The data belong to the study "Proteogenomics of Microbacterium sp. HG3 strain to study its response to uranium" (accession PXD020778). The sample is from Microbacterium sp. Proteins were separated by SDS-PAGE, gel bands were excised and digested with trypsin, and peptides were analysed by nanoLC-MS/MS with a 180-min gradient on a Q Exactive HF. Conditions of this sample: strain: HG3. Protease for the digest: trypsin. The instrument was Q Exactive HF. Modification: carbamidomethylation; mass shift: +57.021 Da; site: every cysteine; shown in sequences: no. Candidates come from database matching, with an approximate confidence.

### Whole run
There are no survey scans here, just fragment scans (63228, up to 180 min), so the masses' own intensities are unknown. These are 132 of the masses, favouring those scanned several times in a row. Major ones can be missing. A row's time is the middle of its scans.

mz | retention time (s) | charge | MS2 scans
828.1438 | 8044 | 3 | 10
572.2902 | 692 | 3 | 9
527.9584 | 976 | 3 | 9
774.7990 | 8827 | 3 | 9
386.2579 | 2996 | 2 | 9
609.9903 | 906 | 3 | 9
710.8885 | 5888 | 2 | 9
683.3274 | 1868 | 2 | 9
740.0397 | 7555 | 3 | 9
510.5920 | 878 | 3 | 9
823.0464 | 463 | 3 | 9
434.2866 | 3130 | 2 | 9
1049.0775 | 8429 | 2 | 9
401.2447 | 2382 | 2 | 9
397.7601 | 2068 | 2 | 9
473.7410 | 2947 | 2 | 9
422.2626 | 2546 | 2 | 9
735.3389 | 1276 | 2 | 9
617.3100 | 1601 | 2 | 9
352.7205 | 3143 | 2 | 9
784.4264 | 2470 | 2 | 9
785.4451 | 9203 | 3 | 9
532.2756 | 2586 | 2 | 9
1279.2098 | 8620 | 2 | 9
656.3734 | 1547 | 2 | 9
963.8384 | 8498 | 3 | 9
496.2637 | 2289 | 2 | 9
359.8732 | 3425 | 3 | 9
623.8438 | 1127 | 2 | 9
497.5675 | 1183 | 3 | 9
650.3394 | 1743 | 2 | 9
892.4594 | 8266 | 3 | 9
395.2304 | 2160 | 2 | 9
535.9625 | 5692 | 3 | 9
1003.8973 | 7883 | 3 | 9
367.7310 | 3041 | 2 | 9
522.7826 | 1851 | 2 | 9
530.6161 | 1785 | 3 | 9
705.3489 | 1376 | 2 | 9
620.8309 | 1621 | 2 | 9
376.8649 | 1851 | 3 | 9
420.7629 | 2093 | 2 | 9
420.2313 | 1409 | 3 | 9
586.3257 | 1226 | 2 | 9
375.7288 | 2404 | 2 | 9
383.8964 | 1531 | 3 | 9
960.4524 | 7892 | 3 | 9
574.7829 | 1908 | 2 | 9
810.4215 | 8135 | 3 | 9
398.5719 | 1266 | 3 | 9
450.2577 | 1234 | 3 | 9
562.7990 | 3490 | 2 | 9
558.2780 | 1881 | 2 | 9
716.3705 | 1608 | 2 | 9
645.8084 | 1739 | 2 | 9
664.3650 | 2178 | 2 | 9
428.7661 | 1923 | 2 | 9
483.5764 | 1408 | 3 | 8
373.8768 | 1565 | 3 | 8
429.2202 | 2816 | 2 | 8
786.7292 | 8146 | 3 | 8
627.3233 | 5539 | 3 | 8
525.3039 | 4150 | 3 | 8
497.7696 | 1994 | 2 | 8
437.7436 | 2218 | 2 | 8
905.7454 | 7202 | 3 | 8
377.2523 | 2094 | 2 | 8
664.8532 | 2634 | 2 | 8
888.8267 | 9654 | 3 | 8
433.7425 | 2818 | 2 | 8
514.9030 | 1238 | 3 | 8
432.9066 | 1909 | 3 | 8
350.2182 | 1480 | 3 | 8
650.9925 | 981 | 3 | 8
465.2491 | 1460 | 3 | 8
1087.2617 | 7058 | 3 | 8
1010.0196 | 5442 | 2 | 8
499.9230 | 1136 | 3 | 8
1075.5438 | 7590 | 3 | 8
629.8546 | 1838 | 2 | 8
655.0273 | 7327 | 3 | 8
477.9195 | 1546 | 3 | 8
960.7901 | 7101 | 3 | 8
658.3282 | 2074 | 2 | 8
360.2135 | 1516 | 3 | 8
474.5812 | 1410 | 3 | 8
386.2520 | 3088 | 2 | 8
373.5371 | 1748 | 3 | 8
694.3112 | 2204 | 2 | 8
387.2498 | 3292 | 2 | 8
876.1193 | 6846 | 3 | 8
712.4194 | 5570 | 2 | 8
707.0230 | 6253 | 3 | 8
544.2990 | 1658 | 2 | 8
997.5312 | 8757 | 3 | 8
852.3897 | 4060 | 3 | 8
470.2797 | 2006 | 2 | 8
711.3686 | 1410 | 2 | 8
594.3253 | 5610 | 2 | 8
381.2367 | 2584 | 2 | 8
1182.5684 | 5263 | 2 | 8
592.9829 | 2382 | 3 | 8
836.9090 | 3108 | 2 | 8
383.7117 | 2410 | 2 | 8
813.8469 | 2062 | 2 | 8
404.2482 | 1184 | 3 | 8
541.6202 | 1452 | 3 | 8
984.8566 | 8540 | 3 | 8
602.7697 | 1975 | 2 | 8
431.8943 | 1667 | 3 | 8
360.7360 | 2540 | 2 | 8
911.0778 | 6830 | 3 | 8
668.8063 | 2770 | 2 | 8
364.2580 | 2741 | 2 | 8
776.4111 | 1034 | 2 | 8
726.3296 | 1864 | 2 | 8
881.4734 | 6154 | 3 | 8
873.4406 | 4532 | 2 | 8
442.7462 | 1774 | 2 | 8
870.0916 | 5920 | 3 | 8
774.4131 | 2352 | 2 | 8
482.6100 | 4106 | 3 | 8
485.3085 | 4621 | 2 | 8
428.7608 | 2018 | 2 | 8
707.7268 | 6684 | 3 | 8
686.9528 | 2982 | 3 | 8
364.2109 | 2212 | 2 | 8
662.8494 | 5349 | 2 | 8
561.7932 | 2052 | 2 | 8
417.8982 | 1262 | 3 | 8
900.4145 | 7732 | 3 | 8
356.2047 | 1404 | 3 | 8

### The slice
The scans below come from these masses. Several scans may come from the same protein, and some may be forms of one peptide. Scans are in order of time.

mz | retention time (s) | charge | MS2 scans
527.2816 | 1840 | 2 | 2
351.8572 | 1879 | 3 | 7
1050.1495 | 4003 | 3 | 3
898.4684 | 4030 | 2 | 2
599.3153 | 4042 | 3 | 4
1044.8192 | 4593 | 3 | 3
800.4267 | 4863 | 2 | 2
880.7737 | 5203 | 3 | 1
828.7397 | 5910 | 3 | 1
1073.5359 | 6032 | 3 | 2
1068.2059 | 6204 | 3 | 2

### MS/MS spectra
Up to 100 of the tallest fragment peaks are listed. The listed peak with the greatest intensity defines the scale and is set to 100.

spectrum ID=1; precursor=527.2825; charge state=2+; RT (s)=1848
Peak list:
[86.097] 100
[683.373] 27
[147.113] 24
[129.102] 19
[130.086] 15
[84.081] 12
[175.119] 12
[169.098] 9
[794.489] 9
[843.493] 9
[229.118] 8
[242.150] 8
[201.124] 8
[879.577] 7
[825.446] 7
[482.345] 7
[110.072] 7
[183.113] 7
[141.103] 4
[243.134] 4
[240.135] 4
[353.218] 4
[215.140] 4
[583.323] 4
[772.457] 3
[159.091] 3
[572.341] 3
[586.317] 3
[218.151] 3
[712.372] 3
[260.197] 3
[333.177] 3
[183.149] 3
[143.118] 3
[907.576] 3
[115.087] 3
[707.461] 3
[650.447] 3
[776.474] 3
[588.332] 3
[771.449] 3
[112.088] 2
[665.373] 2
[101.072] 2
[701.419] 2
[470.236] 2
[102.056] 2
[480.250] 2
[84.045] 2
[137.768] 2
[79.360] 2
Annotated peaks: y1 +K = 147.113 | y2 +A = 218.151 | y3 +D = 333.177 | y4 +H = 470.236 | y5 +L = 583.323 | y6 +E = 712.372 | y7 +L = 825.446 | b2 +LD = 229.118 | y1-H2O = 129.102 | y1-NH3 = 130.086 | a2 = 201.124 | int(LE-CO) = 215.140 | int(LE) = 243.134 | imm(E-H2O) = 84.045 | imm(K-NH3) = 84.081 | imm(L/I) = 86.097 | imm(E) = 102.056 | imm(H) = 110.072
Peptide call: LDLELHDAK
Match confidence: 0.99

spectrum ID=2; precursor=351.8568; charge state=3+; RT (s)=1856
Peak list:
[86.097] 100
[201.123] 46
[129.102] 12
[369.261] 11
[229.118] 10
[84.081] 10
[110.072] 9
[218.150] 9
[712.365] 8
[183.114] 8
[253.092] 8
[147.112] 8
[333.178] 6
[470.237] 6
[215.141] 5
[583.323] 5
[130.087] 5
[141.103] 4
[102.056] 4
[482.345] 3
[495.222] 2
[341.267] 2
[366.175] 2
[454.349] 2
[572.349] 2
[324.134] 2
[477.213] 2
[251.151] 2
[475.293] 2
Same neutral mass as scan 1, in a different charge state and at about the same time. Recurring here: that scan's b2, y1, y2, y3, y4, y5 and y6.
Annotated peaks: y1 +K = 147.112 | y2 +A = 218.150 | y3 +D = 333.178 | y4 +H = 470.237 | y5 +L = 583.323 | y6 +E = 712.365 | b2 +LD = 229.118 | y1-H2O = 129.102 | y1-NH3 = 130.087 | a2 = 201.123 | int(LH) = 251.151 | int(HD) = 253.092 | int(ELHD) = 495.222 | imm(K-NH3) = 84.081 | imm(L/I) = 86.097 | imm(E) = 102.056 | imm(H) = 110.072
Peptide call: LDLELHDAK
Match confidence: 0.99

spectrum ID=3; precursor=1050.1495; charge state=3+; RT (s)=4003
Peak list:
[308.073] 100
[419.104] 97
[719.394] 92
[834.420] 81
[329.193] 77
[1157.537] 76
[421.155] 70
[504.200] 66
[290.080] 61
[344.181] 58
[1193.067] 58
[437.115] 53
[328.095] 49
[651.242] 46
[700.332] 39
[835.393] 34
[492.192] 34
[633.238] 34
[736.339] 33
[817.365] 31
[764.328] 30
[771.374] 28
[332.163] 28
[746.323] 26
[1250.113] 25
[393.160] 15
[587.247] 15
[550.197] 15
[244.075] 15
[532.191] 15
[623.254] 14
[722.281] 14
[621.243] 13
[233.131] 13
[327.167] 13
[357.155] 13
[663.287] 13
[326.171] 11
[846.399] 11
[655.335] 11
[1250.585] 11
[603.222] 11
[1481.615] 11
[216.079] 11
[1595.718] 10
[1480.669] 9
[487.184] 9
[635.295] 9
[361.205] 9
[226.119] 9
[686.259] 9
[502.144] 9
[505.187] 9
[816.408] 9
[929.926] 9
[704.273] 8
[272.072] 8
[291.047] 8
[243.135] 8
Annotated peaks: y3 +PGR = 329.193 | y6 +FSR = 719.394 | y7 +D = 834.420 | y17 2+ = 929.926 | y21 2+ = 1157.537 | y22 2+ +A = 1193.067 | b3 +TLE = 344.181 | b5 +CM(ox) = 651.242 | b6 +I = 764.328 | y7-H2O = 816.408 | b3-H2O = 326.171 | b5-CH4SO = 587.247 | b5-H2O = 633.238 | b6-CH4SO = 700.332 | b6-H2O = 746.323 | b7-CH4SO = 771.374 | b7-H2O = 817.365 | a5 = 623.254 | a6 = 736.339 | int(PTQ) = 327.167 | int(M(ox)IA) = 332.163 | int(ECM(ox)-H2O) = 419.104 | int(CM(ox)I) = 421.155 | int(ECM(ox)) = 437.115 | int(CM(ox)IA) = 492.192 | int(LECM(ox)) = 550.197
Peptide call: TLECM(ox)IAPTQEGGIYYTGPTDDFSRPGR
Match confidence: 0.90

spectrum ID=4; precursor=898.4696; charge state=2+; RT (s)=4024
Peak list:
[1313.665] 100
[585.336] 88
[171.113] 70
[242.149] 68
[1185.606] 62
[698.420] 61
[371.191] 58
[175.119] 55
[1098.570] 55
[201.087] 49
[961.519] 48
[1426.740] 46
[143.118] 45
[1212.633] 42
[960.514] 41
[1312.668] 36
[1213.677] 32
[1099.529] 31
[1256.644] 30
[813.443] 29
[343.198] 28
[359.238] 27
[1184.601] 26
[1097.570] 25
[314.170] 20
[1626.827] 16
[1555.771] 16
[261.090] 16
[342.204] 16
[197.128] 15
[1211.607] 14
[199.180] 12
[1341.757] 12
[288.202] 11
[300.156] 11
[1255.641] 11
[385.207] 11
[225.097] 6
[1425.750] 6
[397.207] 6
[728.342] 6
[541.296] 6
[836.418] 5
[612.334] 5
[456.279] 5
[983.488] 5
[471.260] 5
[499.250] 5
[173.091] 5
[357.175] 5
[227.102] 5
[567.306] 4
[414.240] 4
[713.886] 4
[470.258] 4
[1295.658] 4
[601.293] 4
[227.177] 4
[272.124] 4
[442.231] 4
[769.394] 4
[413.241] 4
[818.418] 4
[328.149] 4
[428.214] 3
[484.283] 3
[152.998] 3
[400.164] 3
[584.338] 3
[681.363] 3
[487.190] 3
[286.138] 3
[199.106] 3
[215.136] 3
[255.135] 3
Annotated peaks: y1 +R = 175.119 | y2 +I = 288.202 | y3 +A = 359.238 | y5 +PE = 585.336 | y6 +I = 698.420 | y7 +D = 813.443 | y8 +F = 960.514 | y9 +H = 1097.570 | y10 +S = 1184.601 | y11 +A = 1255.641 | y12 +G = 1312.668 | y13 +L = 1425.750 | b2 +AV = 171.113 | b3 +A = 242.149 | b4 +E = 371.191 | b5 +L = 484.283 | b6 +G = 541.296 | b7 +A = 612.334 | b9 +SH = 836.418 | b10 +F = 983.488 | b12 +DI = 1211.607 | y4-NH3 = 471.260 | y14-NH3 2+ = 769.394 | b8-H2O = 681.363 | b9-H2O = 818.418 | a2 = 143.118 | a4 = 343.198 | a5 = 456.279 | a7 = 584.338 | int(AE-CO) = 173.091 | int(PE-CO) = 199.106 | int(AE) = 201.087 | int(SH) = 225.097 | int(PE) = 227.102 | int(VAE) = 300.156 | int(AEL) = 314.170 | int(HFD) = 400.164 | int(VAEL) = 413.241 | int(SHFD) = 487.190 | y8 isotope = 961.519
Peptide call: AVAELGASHFDIPEAIR
Match confidence: 0.99

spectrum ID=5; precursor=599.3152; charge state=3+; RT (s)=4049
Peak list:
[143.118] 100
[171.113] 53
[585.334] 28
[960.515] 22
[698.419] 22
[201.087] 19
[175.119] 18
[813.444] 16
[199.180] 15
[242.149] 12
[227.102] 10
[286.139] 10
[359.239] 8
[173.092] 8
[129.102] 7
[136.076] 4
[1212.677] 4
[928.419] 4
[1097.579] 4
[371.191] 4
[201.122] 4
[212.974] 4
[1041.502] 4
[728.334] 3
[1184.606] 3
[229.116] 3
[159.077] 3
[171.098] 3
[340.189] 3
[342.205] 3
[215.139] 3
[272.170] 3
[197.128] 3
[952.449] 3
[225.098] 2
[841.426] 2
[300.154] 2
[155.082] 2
The same neutral mass as scan 4, at another charge and at about the same time. Shared peaks include scan 4's y1, y3, y5, y6, y7, y8, y9 and y10.
Annotated peaks: y1 +R = 175.119 | y3 +AI = 359.239 | y5 +PE = 585.334 | y6 +I = 698.419 | y7 +D = 813.444 | y8 +F = 960.515 | y9 +H = 1097.579 | y10 +S = 1184.606 | b2 +AV = 171.113 | b3 +A = 242.149 | b4 +E = 371.191 | a2 = 143.118 | int(AS) = 159.077 | int(AE-CO) = 173.092 | int(AE) = 201.087 | int(DI-CO) = 201.122 | int(SH) = 225.098 | int(PE) = 227.102 | int(DI) = 229.116 | int(VAE) = 300.154 | int(IPE) = 340.189
Peptide call: AVAELGASHFDIPEAIR
Match confidence: 0.99

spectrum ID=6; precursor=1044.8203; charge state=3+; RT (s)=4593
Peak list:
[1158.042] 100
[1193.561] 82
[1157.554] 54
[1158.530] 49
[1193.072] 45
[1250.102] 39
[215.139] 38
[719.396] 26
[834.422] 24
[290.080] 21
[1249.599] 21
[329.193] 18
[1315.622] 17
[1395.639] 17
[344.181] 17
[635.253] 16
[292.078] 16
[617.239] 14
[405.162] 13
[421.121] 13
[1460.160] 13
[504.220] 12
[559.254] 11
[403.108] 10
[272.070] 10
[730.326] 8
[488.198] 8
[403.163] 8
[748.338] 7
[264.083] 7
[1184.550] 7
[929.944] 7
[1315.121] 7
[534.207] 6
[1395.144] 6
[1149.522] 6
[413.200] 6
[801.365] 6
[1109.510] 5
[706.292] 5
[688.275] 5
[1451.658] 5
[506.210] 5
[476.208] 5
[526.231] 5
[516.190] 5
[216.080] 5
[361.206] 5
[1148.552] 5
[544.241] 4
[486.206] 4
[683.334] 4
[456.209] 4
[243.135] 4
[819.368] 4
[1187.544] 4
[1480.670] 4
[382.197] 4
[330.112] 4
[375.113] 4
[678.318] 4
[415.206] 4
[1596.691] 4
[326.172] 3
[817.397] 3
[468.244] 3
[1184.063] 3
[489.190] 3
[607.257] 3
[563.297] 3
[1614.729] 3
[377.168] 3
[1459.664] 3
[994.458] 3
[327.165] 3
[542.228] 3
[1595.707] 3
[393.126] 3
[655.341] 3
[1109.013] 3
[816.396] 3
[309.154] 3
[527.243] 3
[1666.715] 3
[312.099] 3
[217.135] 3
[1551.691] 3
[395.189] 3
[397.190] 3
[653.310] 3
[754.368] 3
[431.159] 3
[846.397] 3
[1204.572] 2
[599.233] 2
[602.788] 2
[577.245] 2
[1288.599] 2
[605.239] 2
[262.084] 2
Against scan 3, this peptide measures about 15.99 Da lighter. Shared peaks include that scan's b3, y3, y6, y7 and y17 2+. Moved by the same mass: scan 3's b5 to 635.253, b6 to 748.338.
Annotated peaks: y3 +PGR = 329.193 | y6 +FSR = 719.396 | y7 +D = 834.422 | y11 = 1204.572 | y11 2+ = 602.788 | y12 2+ +T = 653.310 | y17 2+ = 929.944 | y18 2+ +E = 994.458 | y20 2+ +TQ = 1109.013 | y23 2+ +IAP = 1249.599 | y24 2+ +M = 1315.121 | y25 2+ +C = 1395.144 | y26 2+ +E = 1459.664 | b2 +TL = 215.139 | b3 +E = 344.181 | b5 +CM = 635.253 | b6 +I = 748.338 | b7 +A = 819.368 | y7-NH3 = 817.397 | y11-NH3 = 1187.544 | y12-NH3 = 1288.599 | y13-NH3 = 1451.658 | y14-NH3 = 1614.729 | y22-H2O 2+ = 1184.063 | y22-NH3 2+ = 1184.550 | b3-H2O = 326.172 | b4-H2O = 486.206 | b5-H2O = 617.239 | b6-H2O = 730.326 | b7-H2O = 801.365 | a5 = 607.257 | int(PTQ-H2O) = 309.154 | int(PTQ) = 327.165 | int(ECM-H2O) = 403.108 | int(LEC) = 403.163 | int(CMI) = 405.162 | int(ECM) = 421.121 | int(PTQE) = 456.209 | int(LECM) = 534.207 | y20 2+ isotope = 1109.510 | y23 2+ isotope = 1250.102 | y24 2+ isotope = 1315.622 | y25 2+ isotope = 1395.639
Peptide call: TLECMIAPTQEGGIYYTGPTDDFSRPGR
Match confidence: 0.99

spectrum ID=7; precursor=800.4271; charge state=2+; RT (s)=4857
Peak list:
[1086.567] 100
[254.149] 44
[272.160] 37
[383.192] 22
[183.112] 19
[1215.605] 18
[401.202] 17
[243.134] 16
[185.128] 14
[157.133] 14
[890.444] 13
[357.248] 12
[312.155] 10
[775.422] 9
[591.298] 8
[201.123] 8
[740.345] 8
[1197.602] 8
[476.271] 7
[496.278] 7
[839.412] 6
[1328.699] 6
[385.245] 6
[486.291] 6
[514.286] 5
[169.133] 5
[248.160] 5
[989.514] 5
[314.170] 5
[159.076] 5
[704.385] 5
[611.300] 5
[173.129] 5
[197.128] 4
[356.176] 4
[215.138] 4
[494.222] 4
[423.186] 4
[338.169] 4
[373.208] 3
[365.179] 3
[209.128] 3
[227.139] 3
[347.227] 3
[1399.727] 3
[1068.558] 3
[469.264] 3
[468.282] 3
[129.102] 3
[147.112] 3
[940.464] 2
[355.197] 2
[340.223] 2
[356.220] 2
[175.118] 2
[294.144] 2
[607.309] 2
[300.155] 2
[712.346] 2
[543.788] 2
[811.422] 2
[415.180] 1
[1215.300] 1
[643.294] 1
Annotated peaks: y1 +K = 147.112 | y2 +T = 248.160 | y3 +V = 347.227 | y4 +E = 476.271 | y5 +D = 591.298 | y6 +I = 704.385 | y7 +A = 775.422 | y8 +D = 890.444 | y9 +V = 989.514 | y10 +P = 1086.567 | y10 2+ = 543.788 | y11 +E = 1215.605 | y12 +L = 1328.699 | y13 +A = 1399.727 | b2 +LS = 201.123 | b3 +A = 272.160 | b4 +L = 385.245 | b5 +E = 514.286 | y1-H2O = 129.102 | y10-H2O = 1068.558 | y11-H2O = 1197.602 | b2-H2O = 183.112 | b3-H2O = 254.149 | b5-H2O = 496.278 | a2 = 173.129 | a4 = 357.248 | a5 = 486.291 | int(AL-CO) = 157.133 | int(SA) = 159.076 | int(PV-CO) = 169.133 | int(AL) = 185.128 | int(PV) = 197.128 | int(LE-CO) = 215.138 | int(LE) = 243.134 | int(DAI) = 300.155 | int(PVD) = 312.155 | int(ALE) = 314.170 | int(PVDA) = 383.192 | int(SALE) = 401.202 | int(DAID) = 415.180 | int(PVDAID) = 611.300
Peptide call: LSALEPVDAIDEVTK
Match confidence: 0.99

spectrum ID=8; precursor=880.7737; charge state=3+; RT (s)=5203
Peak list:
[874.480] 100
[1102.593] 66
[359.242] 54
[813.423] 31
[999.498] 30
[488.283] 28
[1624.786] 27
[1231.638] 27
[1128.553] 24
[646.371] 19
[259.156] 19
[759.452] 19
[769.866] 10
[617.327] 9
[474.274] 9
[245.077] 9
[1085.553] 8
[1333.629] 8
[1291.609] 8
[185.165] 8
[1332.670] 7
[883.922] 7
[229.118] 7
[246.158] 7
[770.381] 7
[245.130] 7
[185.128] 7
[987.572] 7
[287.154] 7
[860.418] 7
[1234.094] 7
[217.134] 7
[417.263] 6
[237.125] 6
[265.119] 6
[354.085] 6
Annotated peaks: y2 +AR = 246.158 | y3 +L = 359.242 | y4 +E = 488.283 | y5 +E = 617.327 | y12 2+ = 769.866 | y14 2+ +LD = 883.922 | b3 +RFL = 417.263 | b6 +GAT = 646.371 | b7 +I = 759.452 | b8 +D = 874.480 | b9 +L = 987.572 | b10 +D = 1102.593 | b11 +E = 1231.638 | b12 +T = 1332.670 | b14 +YE = 1624.786 | y7-NH3 = 813.423 | y8-NH3 = 999.498 | y9-NH3 = 1128.553 | y10-NH3 = 1291.609 | y21-NH3 2+ = 1234.094 | b2-NH3 = 287.154 | b10-NH3 = 1085.553 | int(LA) = 185.128 | int(ID) = 229.118 | int(TY-CO) = 237.125 | int(DE) = 245.077 | int(TY) = 265.119
Peptide call: RFLGATIDLDETYEWGREELAR
Match confidence: 0.99

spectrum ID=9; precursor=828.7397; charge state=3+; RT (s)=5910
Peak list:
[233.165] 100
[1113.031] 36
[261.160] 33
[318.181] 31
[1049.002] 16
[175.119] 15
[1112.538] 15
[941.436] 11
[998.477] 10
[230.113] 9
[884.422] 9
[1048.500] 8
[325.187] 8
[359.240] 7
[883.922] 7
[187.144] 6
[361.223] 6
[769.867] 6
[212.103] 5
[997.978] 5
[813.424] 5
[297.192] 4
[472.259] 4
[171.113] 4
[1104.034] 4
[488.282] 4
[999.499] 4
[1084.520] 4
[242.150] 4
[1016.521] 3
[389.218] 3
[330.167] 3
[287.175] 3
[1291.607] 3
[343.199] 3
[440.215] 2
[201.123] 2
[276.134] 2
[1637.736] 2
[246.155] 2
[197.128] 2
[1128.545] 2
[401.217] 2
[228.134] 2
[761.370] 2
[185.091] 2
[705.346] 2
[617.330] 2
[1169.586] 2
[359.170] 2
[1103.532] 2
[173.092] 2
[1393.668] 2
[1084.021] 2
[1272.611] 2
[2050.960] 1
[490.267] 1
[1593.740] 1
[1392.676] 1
Against scan 8, this peptide measures about 156.10 Da lighter. The peaks in common include scan 8's y2, y3, y4, y5, y12 2+ and y14 2+. Moved by the same mass: scan 8's b3 to 261.160 (b2 here), b6 to 490.267 (b5 here).
Annotated peaks: y1 +R = 175.119 | y2 +A = 246.155 | y3 +L = 359.240 | y4 +E = 488.282 | y5 +E = 617.330 | y8 +WGR = 1016.521 | y11 2+ +TYE = 705.346 | y12 2+ +E = 769.867 | y14 2+ +LD = 883.922 | y15 2+ +D = 941.436 | y16 2+ +I = 997.978 | y17 2+ +T = 1048.500 | y18 2+ +A = 1084.021 | y19 2+ +G = 1112.538 | b2 +FL = 261.160 | b3 +G = 318.181 | b4 +A = 389.218 | b5 +T = 490.267 | y7-NH3 = 813.424 | y8-NH3 = 999.499 | y9-NH3 = 1128.545 | y10-NH3 = 1291.607 | y19-H2O 2+ = 1103.532 | b5-H2O = 472.259 | a2 = 233.165 | a4 = 361.223 | int(LG) = 171.113 | int(AT) = 173.092 | int(GAT-H2O) = 212.103 | int(GAT) = 230.113 | int(LGA) = 242.150 | int(TID) = 330.167 | int(LGAT) = 343.199 | y14 2+ isotope = 884.422 | y16 2+ isotope = 998.477 | y17 2+ isotope = 1049.002 | y18 2+ isotope = 1084.520 | y19-H2O 2+ isotope = 1104.034 | y19 2+ isotope = 1113.031
Peptide call: FLGATIDLDETYEWGREELAR
Match confidence: 0.99

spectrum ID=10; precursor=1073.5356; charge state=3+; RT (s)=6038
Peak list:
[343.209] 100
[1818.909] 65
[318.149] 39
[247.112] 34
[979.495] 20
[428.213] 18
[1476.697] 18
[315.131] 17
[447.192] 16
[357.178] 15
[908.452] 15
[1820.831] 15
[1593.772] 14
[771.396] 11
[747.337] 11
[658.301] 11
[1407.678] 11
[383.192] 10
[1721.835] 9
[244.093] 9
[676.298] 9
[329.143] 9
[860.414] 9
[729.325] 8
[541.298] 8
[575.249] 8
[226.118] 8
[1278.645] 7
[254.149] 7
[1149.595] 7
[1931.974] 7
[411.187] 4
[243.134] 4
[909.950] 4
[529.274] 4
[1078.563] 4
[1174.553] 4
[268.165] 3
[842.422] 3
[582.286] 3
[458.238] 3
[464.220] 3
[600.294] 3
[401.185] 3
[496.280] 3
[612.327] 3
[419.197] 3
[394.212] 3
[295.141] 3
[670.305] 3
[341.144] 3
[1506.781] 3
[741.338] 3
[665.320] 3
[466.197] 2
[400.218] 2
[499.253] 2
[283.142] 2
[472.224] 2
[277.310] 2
Annotated peaks: y3 +PAR = 343.209 | y4 +D = 458.238 | y5 +A = 529.274 | y7 +LE = 771.396 | y8 +H = 908.452 | y9 +A = 979.495 | y10 +V = 1078.563 | y11 +A = 1149.595 | y12 +E = 1278.645 | y13 +E = 1407.678 | y14 +V = 1506.781 | y15 +S = 1593.772 | y17 +GA = 1721.835 | y18 +P = 1818.909 | y18 2+ = 909.950 | y19 +L = 1931.974 | b2 +M(ox)V = 247.112 | b3 +A = 318.149 | b4 +E = 447.192 | b5 +Q = 575.249 | b6 +T = 676.298 | b7 +A = 747.337 | b8 +I = 860.414 | b11 +ANE = 1174.553 | b3-CH4SO = 254.149 | b4-CH4SO = 383.192 | b7-H2O = 729.325 | b8-H2O = 842.422 | a4 = 419.197 | int(PGA) = 226.118 | int(EI) = 243.134 | int(NE) = 244.093 | int(LPG) = 268.165 | int(ANE) = 315.131 | int(AEQ) = 329.143 | int(NEI) = 357.178 | int(VAEQ) = 428.213
Peptide call: M(ox)VAEQTAIANEILPGASVEEAVAHLEADPAR
Match confidence: 0.99

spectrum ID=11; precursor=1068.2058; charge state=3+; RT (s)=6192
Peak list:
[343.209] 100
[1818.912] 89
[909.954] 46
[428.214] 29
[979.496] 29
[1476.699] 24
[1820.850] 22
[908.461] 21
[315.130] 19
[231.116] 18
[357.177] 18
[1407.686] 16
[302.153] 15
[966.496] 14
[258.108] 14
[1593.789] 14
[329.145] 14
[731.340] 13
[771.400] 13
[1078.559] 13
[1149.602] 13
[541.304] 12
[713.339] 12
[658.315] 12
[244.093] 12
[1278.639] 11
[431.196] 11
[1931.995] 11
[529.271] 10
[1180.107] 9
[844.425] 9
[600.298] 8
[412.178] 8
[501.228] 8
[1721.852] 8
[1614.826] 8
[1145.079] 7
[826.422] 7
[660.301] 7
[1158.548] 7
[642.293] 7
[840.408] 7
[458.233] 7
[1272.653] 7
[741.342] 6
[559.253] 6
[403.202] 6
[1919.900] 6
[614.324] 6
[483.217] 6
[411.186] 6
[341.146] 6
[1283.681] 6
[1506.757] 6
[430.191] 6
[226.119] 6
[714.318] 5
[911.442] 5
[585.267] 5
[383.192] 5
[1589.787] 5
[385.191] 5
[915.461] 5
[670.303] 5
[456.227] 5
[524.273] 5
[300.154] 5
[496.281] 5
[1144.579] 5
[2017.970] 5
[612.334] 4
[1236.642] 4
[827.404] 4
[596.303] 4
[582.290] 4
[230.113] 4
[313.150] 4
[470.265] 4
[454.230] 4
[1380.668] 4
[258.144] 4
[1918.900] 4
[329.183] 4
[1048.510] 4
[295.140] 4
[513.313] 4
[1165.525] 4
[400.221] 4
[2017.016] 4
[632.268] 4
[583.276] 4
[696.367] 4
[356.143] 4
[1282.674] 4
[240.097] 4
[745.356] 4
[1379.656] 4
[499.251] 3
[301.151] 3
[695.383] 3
Against scan 10, the neutral mass is about 15.99 Da lighter. The peaks in common include that scan's y12, y13, y14, y15, y17, y18, y18 2+ and y19. Moved by the same mass: scan 10's b2 to 231.116, b3 to 302.153, b4 to 431.196, b5 to 559.253, b6 to 660.301.
Annotated peaks: y3 +PAR = 343.209 | y4 +D = 458.233 | y5 +A = 529.271 | y6 +E = 658.315 | y7 +L = 771.400 | y8 +H = 908.461 | y9 +A = 979.496 | y10 +V = 1078.559 | y11 +A = 1149.602 | y12 +E = 1278.639 | y13 +E = 1407.686 | y14 +V = 1506.757 | y15 +S = 1593.789 | y17 +GA = 1721.852 | y18 +P = 1818.912 | y18 2+ = 909.954 | y19 +L = 1931.995 | y19 2+ = 966.496 | y22 2+ +NEI = 1144.579 | y23 2+ +A = 1180.107 | y24 2+ +I = 1236.642 | b2 +MV = 231.116 | b3 +A = 302.153 | b4 +E = 431.196 | b5 +Q = 559.253 | b6 +T = 660.301 | b7 +A = 731.340 | b8 +I = 844.425 | b9 +A = 915.461 | b11 +NE = 1158.548 | b6-H2O = 642.293 | b7-NH3 = 714.318 | b8-NH3 = 827.404 | a4 = 403.202 | int(PGA) = 226.119 | int(QT) = 230.113 | int(NE) = 244.093 | int(ASV) = 258.144 | int(VAE) = 300.154 | int(QTA) = 301.151 | int(PGAS) = 313.150 | int(ANE) = 315.130 | int(AEQ) = 329.145 | int(VAEQ) = 428.214 | int(AEQT) = 430.191 | int(NEIL) = 470.265 | y22 2+ isotope = 1145.079
Peptide call: MVAEQTAIANEILPGASVEEAVAHLEADPAR
Match confidence: 0.99
Probably co-isolated: AADVTLGSAFHVIPEELATLSHSDGYLEEK (3+, m/z 1067.20): b3 = 258.108 | b4 = 357.177 | b13 = 1282.674 | y16 = 1820.850

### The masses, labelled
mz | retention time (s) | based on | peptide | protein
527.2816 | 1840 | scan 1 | LDLELHDAK | DUF885 domain-containing protein (A0A4Y4B987)
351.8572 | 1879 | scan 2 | LDLELHDAK | DUF885 domain-containing protein (A0A4Y4B987)
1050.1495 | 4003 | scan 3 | TLECM(ox)IAPTQEGGIYYTGPTDDFSRPGR | DUF885 domain-containing protein (A0A4Y4B987)
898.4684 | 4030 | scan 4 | AVAELGASHFDIPEAIR | DUF885 domain-containing protein (A0A4Y4B987)
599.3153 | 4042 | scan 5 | AVAELGASHFDIPEAIR | DUF885 domain-containing protein (A0A4Y4B987)
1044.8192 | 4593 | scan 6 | TLECMIAPTQEGGIYYTGPTDDFSRPGR | DUF885 domain-containing protein (A0A4Y4B987)
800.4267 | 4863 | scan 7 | LSALEPVDAIDEVTK | DUF885 domain-containing protein (A0A4Y4B987)
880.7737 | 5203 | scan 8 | RFLGATIDLDETYEWGREELAR | DUF885 domain-containing protein (A0A4Y4B987)
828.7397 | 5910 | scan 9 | FLGATIDLDETYEWGREELAR | DUF885 domain-containing protein (A0A4Y4B987)
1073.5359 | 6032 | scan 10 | M(ox)VAEQTAIANEILPGASVEEAVAHLEADPAR | DUF885 domain-containing protein (A0A4Y4B987)
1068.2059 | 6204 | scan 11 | MVAEQTAIANEILPGASVEEAVAHLEADPAR | DUF885 domain-containing protein (A0A4Y4B987)

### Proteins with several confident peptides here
- Scans 1, 2, 3, 4, 5, 6, 7, 8, 9, 10 and 11: 7 peptides of DUF885 domain-containing protein (MLI01_18650, A0A4Y4B987, Microbacterium maritypicum). These scans cover residues 64-78, 87-95, 244-296 and 315-359 of its 558 residues.